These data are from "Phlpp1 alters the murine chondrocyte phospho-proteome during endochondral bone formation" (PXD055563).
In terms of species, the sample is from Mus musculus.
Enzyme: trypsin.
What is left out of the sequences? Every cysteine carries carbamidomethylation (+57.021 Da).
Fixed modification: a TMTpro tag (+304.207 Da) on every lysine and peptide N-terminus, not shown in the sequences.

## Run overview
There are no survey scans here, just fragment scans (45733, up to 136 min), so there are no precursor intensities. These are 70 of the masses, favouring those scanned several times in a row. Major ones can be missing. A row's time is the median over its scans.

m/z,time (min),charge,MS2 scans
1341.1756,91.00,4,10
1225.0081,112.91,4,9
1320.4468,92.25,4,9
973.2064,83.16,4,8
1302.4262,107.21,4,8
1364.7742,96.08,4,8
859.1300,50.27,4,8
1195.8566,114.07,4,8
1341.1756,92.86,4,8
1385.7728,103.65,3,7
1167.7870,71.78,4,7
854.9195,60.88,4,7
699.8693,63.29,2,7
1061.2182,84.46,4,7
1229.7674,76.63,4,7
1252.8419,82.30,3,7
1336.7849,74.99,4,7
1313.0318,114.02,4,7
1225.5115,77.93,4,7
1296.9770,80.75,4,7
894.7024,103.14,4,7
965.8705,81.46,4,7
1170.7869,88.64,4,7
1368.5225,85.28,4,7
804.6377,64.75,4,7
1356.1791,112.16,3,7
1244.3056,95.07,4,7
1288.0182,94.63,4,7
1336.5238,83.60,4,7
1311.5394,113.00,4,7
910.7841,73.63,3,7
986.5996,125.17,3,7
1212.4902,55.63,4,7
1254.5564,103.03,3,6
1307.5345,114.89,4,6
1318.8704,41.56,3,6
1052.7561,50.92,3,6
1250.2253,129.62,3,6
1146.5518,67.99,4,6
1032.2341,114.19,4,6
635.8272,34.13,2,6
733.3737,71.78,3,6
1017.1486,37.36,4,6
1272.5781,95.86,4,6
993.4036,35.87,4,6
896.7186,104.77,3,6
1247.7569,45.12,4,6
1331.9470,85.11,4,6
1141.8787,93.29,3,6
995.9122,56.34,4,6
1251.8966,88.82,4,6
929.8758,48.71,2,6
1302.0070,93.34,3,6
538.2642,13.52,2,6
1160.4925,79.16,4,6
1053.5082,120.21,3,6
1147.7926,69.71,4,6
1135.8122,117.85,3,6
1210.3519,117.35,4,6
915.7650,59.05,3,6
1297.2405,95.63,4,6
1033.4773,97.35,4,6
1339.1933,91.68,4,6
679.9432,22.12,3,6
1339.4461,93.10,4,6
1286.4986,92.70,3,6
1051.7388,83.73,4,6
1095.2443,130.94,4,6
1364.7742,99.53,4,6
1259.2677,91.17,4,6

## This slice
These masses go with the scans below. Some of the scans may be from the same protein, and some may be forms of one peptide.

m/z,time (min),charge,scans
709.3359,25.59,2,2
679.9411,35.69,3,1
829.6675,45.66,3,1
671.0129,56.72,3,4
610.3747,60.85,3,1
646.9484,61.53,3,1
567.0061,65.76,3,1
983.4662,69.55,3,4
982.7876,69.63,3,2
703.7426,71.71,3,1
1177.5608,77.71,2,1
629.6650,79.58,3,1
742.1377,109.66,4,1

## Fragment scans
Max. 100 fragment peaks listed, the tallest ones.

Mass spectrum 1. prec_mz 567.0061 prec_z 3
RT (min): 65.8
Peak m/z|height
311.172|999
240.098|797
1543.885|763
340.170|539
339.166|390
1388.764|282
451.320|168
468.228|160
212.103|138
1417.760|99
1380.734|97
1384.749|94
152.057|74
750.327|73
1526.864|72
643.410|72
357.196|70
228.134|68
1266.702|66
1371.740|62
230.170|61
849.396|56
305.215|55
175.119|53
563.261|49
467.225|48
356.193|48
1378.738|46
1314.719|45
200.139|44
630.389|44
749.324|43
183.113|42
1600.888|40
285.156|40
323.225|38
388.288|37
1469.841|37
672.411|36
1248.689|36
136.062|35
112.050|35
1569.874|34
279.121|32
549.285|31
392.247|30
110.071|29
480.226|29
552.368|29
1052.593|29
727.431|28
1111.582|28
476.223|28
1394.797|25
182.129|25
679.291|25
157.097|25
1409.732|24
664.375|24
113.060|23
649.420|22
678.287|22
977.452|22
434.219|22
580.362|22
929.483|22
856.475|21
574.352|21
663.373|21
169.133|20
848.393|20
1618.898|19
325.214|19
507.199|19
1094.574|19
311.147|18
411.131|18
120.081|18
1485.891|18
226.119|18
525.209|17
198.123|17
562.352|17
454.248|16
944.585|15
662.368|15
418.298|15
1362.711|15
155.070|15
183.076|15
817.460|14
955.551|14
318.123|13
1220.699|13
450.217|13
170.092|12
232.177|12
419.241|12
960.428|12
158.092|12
Putative peptide: SVRPVEFEK - 0.90
Annotation: y1 = 451.320; y2 = 580.362; y3 = 727.431; y4 = 856.475; y5 = 955.551; y6 = 1052.593; b1 = 392.247; b8 = 1248.689; y2-H2O = 562.352; b3-NH3 = 630.389; a8 = 1220.699; imm(F) = 120.081; intact tag = 305.215

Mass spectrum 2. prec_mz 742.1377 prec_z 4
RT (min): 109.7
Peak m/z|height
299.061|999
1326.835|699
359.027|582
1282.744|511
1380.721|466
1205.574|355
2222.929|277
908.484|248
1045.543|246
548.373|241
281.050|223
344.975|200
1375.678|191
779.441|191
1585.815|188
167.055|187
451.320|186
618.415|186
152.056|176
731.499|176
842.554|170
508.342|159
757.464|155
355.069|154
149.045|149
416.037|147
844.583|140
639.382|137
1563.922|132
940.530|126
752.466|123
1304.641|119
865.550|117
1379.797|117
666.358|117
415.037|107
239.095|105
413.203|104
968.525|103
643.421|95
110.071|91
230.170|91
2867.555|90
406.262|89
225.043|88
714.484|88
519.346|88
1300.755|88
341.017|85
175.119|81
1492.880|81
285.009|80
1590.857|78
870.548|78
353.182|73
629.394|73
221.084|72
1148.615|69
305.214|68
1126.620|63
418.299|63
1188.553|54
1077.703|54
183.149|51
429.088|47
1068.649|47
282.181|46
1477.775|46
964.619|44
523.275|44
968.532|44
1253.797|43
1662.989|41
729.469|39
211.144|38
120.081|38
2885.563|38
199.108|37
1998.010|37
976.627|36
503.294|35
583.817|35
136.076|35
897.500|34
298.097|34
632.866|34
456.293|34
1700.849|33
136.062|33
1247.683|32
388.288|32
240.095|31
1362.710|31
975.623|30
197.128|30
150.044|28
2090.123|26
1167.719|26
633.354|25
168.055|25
Putative peptide: RLS(ph)NLPTVDPIAVCHELYNTIR - 0.99
Annotation: y1 = 175.119; y4 = 503.294; y5 = 666.358; y6 = 779.441; y7 = 908.484; y8 = 1045.543; y8^2 = 523.275; y9 = 1205.574; y10 = 1304.641; y11 = 1375.678; y13 = 1585.815; y14 = 1700.849; y17 = 1998.010; b5 = 968.525; b7^2 = 583.817; b8^2 = 633.354; b9 = 1380.721; b10 = 1477.775; b11 = 1590.857; y9-NH3 = 1188.553; b3-H3PO4 = 643.421; b4-H3PO4 = 757.464; b5-H3PO4 = 870.548; b7-H3PO4 = 1068.649; b7-H2O = 1148.615; b8-H3PO4 = 1167.719; b8-H2O = 1247.683; b9-H3PO4 = 1282.744; b9-H2O = 1362.710; b10-H3PO4 = 1379.797; b11-H3PO4 = 1492.880; b12-H3PO4 = 1563.922; b13-H3PO4 = 1662.989; a5 = 940.530; internal PIA = 282.181; internal PTVD = 413.203; imm(H) = 110.071; imm(Y) = 136.076; intact tag = 305.214

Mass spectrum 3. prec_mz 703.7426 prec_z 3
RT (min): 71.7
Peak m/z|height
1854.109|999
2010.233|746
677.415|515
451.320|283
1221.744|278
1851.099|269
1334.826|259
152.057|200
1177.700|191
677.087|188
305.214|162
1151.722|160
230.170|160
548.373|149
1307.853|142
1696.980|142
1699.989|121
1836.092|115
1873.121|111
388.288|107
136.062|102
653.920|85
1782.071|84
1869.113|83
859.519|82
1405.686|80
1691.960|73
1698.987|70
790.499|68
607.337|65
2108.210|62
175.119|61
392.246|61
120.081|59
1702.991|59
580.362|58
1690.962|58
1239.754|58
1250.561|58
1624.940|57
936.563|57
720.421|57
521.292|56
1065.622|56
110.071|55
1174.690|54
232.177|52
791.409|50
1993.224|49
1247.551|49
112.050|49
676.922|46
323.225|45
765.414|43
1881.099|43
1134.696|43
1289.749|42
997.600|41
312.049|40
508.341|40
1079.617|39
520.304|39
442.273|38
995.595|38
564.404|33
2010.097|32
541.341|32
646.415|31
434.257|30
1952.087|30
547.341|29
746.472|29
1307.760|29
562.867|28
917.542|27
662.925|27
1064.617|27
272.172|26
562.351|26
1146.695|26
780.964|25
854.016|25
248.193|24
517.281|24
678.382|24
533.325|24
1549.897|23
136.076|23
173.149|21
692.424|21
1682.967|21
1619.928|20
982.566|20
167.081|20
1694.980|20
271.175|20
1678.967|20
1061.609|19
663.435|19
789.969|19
Putative peptide: SQSLKS(ph)IPEK - 0.99
Annotation: y1 = 451.320; y2 = 580.362; y3 = 677.415; y4 = 790.499; b1 = 392.246; b2 = 520.304; b3 = 607.337; b4 = 720.421; y2-H2O = 562.351; y5-H3PO4 = 859.519; y6-H3PO4^2 = 646.415; y8-H3PO4^2 = 746.472; b6-H3PO4 = 1221.744; b7-H3PO4 = 1334.826; b9-H3PO4^2 = 780.964; a4 = 692.424; intact tag = 305.214

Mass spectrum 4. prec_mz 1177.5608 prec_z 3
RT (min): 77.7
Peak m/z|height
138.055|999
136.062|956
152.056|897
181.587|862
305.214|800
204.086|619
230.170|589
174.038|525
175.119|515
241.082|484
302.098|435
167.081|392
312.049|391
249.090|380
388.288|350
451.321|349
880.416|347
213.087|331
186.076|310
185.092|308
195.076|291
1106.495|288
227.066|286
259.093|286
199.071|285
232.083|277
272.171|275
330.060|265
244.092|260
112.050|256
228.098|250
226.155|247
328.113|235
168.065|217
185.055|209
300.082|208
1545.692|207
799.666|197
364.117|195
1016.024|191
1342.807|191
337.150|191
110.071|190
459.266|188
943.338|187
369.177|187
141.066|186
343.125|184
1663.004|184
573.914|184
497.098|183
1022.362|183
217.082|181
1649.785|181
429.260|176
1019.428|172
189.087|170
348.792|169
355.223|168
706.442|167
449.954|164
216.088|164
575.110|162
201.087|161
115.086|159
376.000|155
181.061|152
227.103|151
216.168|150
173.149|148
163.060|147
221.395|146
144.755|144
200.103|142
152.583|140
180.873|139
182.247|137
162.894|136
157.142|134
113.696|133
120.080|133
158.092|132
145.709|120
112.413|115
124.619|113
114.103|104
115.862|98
Putative peptide: no reliable match

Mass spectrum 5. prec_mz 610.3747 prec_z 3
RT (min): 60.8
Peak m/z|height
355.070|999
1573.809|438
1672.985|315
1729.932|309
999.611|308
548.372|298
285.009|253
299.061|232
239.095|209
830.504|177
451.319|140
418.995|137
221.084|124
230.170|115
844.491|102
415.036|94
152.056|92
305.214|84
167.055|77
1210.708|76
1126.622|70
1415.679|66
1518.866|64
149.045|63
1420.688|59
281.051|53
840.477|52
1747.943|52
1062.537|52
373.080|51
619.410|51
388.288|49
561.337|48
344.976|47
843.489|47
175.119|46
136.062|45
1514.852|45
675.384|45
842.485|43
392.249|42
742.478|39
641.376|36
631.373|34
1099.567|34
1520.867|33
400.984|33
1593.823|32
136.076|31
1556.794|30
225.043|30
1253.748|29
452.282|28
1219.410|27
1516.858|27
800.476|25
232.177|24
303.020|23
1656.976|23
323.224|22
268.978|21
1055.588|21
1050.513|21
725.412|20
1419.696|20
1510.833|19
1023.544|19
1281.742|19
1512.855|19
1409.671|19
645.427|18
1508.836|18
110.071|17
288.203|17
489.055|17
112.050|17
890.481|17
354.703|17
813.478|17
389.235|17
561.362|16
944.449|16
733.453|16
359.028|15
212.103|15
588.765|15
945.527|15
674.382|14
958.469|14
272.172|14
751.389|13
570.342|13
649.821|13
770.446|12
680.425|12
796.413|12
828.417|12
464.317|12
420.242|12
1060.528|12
Putative peptide: FKDPNAPK - 0.99
Annotation: y1 = 451.319; y2 = 548.372; y3 = 619.410; y4 = 733.453; y5 = 830.504; y6 = 945.527; b1 = 452.282; b3 = 999.611; b5 = 1210.708; b6 = 1281.742; b6^2 = 641.376; y5-NH3 = 813.478; a6 = 1253.748; intact tag = 305.214

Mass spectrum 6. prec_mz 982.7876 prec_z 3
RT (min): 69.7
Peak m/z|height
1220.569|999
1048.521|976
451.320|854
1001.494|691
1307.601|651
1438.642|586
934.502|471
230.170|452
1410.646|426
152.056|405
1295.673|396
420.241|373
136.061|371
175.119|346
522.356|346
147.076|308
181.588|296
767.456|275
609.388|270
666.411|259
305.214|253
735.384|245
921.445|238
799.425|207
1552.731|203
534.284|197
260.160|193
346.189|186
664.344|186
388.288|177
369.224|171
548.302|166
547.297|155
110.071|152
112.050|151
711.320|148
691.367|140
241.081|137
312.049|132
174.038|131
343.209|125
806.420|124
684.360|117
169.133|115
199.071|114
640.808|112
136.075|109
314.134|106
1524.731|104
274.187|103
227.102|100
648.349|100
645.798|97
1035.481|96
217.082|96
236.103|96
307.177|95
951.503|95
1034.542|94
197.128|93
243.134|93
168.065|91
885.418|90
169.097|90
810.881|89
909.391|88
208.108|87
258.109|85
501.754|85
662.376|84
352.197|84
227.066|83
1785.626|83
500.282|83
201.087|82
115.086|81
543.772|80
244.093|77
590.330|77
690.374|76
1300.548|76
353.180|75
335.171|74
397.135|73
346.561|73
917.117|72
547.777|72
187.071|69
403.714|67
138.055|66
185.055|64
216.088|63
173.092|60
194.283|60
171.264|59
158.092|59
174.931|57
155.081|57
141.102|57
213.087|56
Putative peptide: RDDIEDGDSMIS(ph)SATSDTGSAK - 0.60 or RDDIEDGDSMISSATS(ph)DTGSAK - 0.25 or RDDIEDGDSMISS(ph)ATSDTGSAK - 0.05
The doubt is over which residue is modified.
Annotation, taking the likeliest candidate: y1 = 451.320; y2 = 522.356; y3 = 609.388; y4 = 666.411; y5 = 767.456; b3 = 691.367; b3^2 = 346.189; b6 = 1048.521; b8 = 1220.569; b9 = 1307.601; b10 = 1438.642; y7-H2O = 951.503; b12-H3PO4^2 = 810.881; a10 = 1410.646; intact tag = 305.214

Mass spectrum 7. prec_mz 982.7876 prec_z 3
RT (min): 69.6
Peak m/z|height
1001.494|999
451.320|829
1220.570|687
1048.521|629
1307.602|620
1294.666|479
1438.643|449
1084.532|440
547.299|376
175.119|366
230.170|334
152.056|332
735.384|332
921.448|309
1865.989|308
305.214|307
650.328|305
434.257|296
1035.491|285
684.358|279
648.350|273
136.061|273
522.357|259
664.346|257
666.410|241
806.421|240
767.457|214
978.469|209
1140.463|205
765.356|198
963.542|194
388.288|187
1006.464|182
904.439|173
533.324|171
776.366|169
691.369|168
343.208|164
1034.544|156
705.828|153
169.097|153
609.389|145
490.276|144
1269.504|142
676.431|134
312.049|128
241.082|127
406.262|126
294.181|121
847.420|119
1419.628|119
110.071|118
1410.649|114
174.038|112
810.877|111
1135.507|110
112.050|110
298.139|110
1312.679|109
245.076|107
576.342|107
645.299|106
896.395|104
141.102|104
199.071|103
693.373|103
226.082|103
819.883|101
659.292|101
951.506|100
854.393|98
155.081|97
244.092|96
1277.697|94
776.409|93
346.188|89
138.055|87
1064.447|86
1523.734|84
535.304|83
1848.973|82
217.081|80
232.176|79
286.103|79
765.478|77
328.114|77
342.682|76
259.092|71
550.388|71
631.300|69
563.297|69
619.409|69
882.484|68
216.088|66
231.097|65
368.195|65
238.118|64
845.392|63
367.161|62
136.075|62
Putative peptide: RDDIEDGDSMIS(ph)SATSDTGSAK - 0.45 or RDDIEDGDSMISS(ph)ATSDTGSAK - 0.35 or RDDIEDGDSMISSATS(ph)DTGSAK - 0.20
The doubt is over which residue is modified.
Annotation, taking the likeliest candidate: y1 = 451.320; y2 = 522.357; y3 = 609.389; y4 = 666.410; y5 = 767.457; y6 = 882.484; b2 = 576.342; b3 = 691.369; b3^2 = 346.188; b6 = 1048.521; b8 = 1220.570; b9 = 1307.602; b10 = 1438.643; b11^2 = 776.366; y7-H2O = 951.506; b9-H2O^2 = 645.299; b12-H3PO4^2 = 810.877; b13-H3PO4^2 = 854.393; a10 = 1410.649; intact tag = 305.214

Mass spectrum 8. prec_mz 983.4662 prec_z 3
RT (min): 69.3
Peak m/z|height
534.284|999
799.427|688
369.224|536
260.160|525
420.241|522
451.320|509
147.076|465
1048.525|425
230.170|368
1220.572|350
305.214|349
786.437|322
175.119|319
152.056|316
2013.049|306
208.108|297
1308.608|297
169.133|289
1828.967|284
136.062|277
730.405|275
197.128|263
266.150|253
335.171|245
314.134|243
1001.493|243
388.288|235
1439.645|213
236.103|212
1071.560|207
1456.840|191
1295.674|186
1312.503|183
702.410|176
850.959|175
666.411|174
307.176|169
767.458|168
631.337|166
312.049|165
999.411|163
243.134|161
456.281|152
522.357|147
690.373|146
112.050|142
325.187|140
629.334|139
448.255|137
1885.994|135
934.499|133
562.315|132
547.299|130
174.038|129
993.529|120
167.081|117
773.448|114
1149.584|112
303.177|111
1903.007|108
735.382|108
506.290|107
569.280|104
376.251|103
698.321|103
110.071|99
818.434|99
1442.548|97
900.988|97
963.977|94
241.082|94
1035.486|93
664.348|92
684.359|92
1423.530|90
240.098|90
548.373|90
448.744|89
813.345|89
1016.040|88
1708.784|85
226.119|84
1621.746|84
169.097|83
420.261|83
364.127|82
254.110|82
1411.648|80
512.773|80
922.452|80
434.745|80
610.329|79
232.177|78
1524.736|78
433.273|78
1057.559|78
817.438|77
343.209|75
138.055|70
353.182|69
Putative peptide: RDDIEDGDSMISSATS(ph)DTGSAK with an M+2 precursor - 0.25 or RDDIEDGDSMISS(ph)ATSDTGSAK with an M+2 precursor - 0.15 or RDDIEDGDSMISSAT(ph)SDTGSAK with an M+2 precursor - 0.15 or RDDIEDGDSMIS(ph)SATSDTGSAK with an M+2 precursor - 0.10
The doubt is over which residue is modified.
Annotation, taking the likeliest candidate: y1 = 451.320; y2 = 522.357; y4 = 666.411; y5 = 767.458; y10 = 1308.608; y11^2 = 698.321; b6 = 1048.525; b8 = 1220.572; b4-H2O = 786.437; b12-NH3 = 1621.746; intact tag = 305.214

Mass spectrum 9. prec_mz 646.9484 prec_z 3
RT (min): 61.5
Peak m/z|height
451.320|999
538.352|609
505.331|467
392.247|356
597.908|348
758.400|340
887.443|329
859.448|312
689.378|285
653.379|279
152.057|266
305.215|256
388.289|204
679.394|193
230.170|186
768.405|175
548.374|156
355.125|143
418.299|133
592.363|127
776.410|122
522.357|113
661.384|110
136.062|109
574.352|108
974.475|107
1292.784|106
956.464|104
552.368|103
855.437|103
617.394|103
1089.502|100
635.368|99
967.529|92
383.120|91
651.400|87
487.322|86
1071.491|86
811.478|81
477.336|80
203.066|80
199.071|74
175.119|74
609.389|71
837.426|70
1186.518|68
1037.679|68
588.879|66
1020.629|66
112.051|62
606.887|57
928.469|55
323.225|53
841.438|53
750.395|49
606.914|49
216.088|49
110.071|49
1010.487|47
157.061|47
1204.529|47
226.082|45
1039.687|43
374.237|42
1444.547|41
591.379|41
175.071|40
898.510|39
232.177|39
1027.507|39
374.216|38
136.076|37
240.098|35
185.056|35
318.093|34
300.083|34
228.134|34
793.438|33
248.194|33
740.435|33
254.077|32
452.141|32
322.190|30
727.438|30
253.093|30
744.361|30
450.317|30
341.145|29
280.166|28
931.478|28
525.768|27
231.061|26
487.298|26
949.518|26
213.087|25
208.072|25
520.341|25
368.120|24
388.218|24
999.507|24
Putative peptide: unassigned

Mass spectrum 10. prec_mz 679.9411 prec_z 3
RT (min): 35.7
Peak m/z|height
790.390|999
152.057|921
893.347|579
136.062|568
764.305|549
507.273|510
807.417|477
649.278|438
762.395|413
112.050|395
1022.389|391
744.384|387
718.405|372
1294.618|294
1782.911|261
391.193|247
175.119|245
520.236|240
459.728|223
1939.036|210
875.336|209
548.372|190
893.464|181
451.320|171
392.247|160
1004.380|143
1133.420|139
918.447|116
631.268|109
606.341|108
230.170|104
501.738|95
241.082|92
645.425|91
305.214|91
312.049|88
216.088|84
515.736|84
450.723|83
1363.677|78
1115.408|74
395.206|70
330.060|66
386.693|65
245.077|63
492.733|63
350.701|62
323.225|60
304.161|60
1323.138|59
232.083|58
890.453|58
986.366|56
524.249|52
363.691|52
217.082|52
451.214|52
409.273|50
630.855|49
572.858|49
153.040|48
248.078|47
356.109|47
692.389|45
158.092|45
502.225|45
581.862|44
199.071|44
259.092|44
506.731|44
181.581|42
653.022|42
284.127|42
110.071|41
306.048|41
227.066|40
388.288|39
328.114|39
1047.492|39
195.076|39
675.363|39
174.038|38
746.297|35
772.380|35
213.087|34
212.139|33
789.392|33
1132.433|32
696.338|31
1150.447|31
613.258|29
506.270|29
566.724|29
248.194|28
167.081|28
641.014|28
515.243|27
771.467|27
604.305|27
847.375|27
Putative peptide: SDVS(ph)DQEEDEESER - 0.99
Annotation: y1 = 175.119; y2 = 304.161; y3 = 391.193; y4 = 520.236; y5 = 649.278; y6 = 764.305; y7 = 893.347; y8 = 1022.389; y9 = 1150.447; b1 = 392.247; b2 = 507.273; b3 = 606.341; y1-NH3 = 158.092; y4-H2O = 502.225; y5-H2O = 631.268; y6-H2O = 746.297; y7-H2O = 875.336; y8-H2O = 1004.380; y9-H2O = 1132.433; y9-NH3 = 1133.420; y9-H2O^2 = 566.724; b4-H3PO4 = 675.363; b5-H3PO4 = 790.390; b6-H3PO4 = 918.447; b7-H3PO4 = 1047.492; internal ES-H2O = 199.071; internal ES = 217.082; internal ED-H2O = 227.066; internal EE-H2O = 241.082; internal ED = 245.077; internal EE = 259.092; intact tag = 305.214

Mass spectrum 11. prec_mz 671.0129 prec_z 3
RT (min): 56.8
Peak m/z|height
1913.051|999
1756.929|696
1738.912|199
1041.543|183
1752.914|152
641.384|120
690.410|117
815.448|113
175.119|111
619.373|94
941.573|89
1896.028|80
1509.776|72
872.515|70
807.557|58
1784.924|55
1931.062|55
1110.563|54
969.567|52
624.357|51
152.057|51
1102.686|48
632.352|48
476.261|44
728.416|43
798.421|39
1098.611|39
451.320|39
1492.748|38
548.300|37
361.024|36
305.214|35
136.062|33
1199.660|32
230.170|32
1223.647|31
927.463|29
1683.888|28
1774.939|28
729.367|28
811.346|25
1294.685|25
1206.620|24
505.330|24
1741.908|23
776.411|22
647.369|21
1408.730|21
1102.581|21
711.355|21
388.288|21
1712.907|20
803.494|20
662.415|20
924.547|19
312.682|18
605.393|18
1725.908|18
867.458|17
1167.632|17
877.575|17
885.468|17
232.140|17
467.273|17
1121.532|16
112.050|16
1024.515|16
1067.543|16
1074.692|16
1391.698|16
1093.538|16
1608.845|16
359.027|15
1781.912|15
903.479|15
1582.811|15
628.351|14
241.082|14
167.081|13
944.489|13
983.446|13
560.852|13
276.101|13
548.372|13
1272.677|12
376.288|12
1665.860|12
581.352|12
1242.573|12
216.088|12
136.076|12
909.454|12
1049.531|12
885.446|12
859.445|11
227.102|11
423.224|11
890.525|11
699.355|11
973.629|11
Putative peptide: VTNAIS(ph)PESSPGVGRR - 0.99
Annotation: y1 = 175.119; y6 = 641.384; y7 = 728.416; y8 = 815.448; y9 = 944.489; y10 = 1041.543; b2 = 505.330; b3 = 619.373; b4 = 690.410; b5 = 803.494; b7 = 1067.543; y6-NH3 = 624.357; y6-NH3^2 = 312.682; y8-NH3 = 798.421; y9-NH3 = 927.463; y10-NH3 = 1024.515; y11-H3PO4 = 1110.563; y12-H3PO4 = 1223.647; y13-H3PO4 = 1294.685; y14-H3PO4 = 1408.730; y15-H3PO4 = 1509.776; b6-H3PO4 = 872.515; b7-H3PO4 = 969.567; b7-H2O = 1049.531; b8-H3PO4 = 1098.611; b10-H3PO4 = 1272.677; a1 = 376.288; a4 = 662.415; internal PGVGR = 467.273; intact tag = 305.214

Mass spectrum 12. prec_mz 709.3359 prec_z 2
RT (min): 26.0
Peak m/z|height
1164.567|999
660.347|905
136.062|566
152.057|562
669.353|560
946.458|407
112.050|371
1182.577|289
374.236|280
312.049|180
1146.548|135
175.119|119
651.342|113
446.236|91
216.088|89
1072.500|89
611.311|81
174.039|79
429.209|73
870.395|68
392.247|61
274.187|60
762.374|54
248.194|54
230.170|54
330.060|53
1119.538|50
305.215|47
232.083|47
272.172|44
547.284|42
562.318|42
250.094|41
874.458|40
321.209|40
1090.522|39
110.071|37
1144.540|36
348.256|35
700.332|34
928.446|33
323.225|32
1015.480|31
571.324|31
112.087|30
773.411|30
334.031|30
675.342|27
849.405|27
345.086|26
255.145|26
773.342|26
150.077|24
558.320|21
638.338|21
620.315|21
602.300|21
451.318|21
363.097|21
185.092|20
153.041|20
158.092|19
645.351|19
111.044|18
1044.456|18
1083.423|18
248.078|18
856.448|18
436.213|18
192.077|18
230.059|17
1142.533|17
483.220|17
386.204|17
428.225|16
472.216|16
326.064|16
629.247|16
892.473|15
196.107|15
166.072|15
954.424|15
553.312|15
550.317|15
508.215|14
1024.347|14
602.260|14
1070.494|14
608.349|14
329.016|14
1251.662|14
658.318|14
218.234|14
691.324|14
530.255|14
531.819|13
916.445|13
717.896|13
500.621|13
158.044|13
Putative peptide: S(ph)PSSQTPSSR - 0.99
Annotation: y1 = 175.119; y4 = 446.236; y5 = 547.284; y6 = 675.342; y7 = 762.374; y8 = 849.405; y9 = 946.458; b1 = 472.216; y1-NH3 = 158.092; y4-H2O = 428.225; y4-NH3 = 429.209; y5-NH3 = 530.255; y6-NH3 = 658.318; y9-H2O = 928.446; b3-H3PO4 = 558.320; b4-H3PO4 = 645.351; b5-H3PO4 = 773.411; b6-H3PO4 = 874.458; b6-H2O = 954.424; prec-H3PO4^2 = 660.347; prec-H2O^2 = 700.332; imm(R-NH3) = 112.087; intact tag = 305.215

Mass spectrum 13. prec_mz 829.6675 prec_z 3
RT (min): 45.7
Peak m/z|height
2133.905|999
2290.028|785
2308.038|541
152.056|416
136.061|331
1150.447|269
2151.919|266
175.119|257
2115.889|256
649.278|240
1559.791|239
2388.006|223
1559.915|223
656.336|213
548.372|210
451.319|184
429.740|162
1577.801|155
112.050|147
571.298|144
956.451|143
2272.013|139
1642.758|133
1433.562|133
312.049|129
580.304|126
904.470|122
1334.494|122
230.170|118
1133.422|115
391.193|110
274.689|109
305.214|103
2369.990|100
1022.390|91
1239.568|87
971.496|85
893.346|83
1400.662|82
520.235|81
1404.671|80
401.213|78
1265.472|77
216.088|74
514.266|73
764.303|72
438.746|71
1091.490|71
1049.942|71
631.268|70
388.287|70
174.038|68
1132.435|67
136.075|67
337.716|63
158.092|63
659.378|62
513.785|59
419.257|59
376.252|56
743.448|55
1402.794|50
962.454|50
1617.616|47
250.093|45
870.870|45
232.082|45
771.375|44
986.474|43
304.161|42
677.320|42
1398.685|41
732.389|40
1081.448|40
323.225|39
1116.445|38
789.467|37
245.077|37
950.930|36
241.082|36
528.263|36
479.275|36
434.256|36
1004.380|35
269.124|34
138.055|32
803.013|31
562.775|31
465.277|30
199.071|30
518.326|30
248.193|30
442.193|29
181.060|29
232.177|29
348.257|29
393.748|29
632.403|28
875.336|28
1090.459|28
Compared with scan 10, this peptide measures about 449.18 Da heavier. Shared peaks include scan 10's y2, y3, y4, y5, y6, y7, y8 and y9. Moved by the same mass: that scan's b2 to 956.451 (b5 here).
Putative peptide: NVRS(ph)DVS(ph)DQEEDEESER - 0.99
Annotation: y1 = 175.119; y2 = 304.161; y3 = 391.193; y4 = 520.235; y5 = 649.278; y6 = 764.303; y7 = 893.346; y8 = 1022.390; y9 = 1150.447; y10 = 1265.472; b1 = 419.257; b2 = 518.326; b3^2 = 337.716; b5 = 956.451; b6^2 = 528.263; y1-NH3 = 158.092; y5-H2O = 631.268; y7-H2O = 875.336; y8-H2O = 1004.380; y9-H2O = 1132.435; y9-NH3 = 1133.422; y11-H3PO4 = 1334.494; y12-H3PO4 = 1433.562; b4-H3PO4 = 743.448; b5-H3PO4^2 = 429.740; b6-H3PO4^2 = 479.275; b7-H3PO4^2 = 562.775; b8-H3PO4 = 1239.568; b12-H3PO4^2 = 870.870; intact tag = 305.214

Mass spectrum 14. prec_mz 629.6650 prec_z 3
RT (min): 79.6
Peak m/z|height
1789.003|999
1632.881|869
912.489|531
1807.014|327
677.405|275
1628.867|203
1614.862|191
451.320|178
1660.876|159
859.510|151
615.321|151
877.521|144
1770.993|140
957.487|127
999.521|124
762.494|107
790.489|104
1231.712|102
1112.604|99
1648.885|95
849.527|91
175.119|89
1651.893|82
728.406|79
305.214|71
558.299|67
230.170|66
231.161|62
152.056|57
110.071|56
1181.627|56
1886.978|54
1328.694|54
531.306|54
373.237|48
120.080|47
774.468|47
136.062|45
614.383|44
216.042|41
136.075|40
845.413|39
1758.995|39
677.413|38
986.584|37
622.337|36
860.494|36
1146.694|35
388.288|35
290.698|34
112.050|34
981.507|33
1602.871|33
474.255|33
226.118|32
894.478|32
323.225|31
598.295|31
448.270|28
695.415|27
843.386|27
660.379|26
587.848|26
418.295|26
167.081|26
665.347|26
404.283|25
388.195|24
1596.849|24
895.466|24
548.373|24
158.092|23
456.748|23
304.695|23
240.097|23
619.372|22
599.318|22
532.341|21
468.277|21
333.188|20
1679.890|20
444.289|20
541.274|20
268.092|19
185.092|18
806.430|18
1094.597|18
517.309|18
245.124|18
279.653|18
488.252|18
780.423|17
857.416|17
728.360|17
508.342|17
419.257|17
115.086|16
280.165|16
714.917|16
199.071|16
Putative peptide: RFS(ph)LSPSLGPQASR - 0.98
Annotation: y1 = 175.119; y3 = 333.188; y5 = 558.299; y5^2 = 279.653; y6 = 615.321; y7 = 728.406; y9 = 912.489; y9^2 = 456.748; y10 = 999.521; y11 = 1112.604; b1^2 = 231.161; b2^2 = 304.695; b3^2 = 388.195; b5^2 = 488.252; b9^2 = 665.347; y1-NH3 = 158.092; y2-NH3 = 245.124; y5-NH3 = 541.274; y6-NH3 = 598.295; y9-H2O = 894.478; y9-NH3 = 895.466; y10-H2O = 981.507; y11-H2O = 1094.597; y12-H3PO4 = 1181.627; y13-H3PO4 = 1328.694; b3-H3PO4 = 677.405; b4-H3PO4 = 790.489; b5-H3PO4 = 877.521; b5-H2O = 957.487; b7-H3PO4^2 = 531.306; b8-H3PO4^2 = 587.848; b9-H3PO4 = 1231.712; prec = 1886.978; imm(F) = 120.080; intact tag = 305.214

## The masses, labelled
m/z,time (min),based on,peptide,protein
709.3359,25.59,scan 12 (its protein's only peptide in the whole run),S(ph)PSSQTPSSR,Dtl (rests on one peptide)
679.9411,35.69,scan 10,SDVS(ph)DQEEDEESER,Pcm1
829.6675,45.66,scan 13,NVRS(ph)DVS(ph)DQEEDEESER,Pcm1
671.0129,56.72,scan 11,VTNAIS(ph)PESSPGVGRR,Pcm1
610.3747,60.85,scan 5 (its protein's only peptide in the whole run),FKDPNAPK,Hmgb1 (rests on one peptide)
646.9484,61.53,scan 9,unknown,-
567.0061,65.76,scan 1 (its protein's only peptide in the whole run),SVRPVEFEK,Matn1 (rests on one peptide)
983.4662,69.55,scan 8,RDDIEDGDSMISSATS(ph)DTGSAK with an M+2 precursor (only a guess),"Pbrm1, if the peptide is right"
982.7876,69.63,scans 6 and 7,RDDIEDGDSMIS(ph)SATSDTGSAK (site uncertain),Pbrm1
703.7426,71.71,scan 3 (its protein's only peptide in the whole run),SQSLKS(ph)IPEK,Lrrc8c (rests on one peptide)
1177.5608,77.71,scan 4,unknown,-
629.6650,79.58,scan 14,RFS(ph)LSPSLGPQASR,Fam53c
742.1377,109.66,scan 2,RLS(ph)NLPTVDPIAVCHELYNTIR,Pbrm1

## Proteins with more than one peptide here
- Scans 2, 6 and 7: 2 peptides of Protein polybromo-1 (Pbrm1, Q8BSQ9). These scans cover residues 37-58 and 490-511 of its 1634 residues. Scan 8 may belong here too.
- Scans 10, 11 and 13: 3 peptides of Pericentriolar material 1 protein (Pcm1, Q9R0L6). These scans cover residues 60-75 and 1763-1779 of its 2025 residues.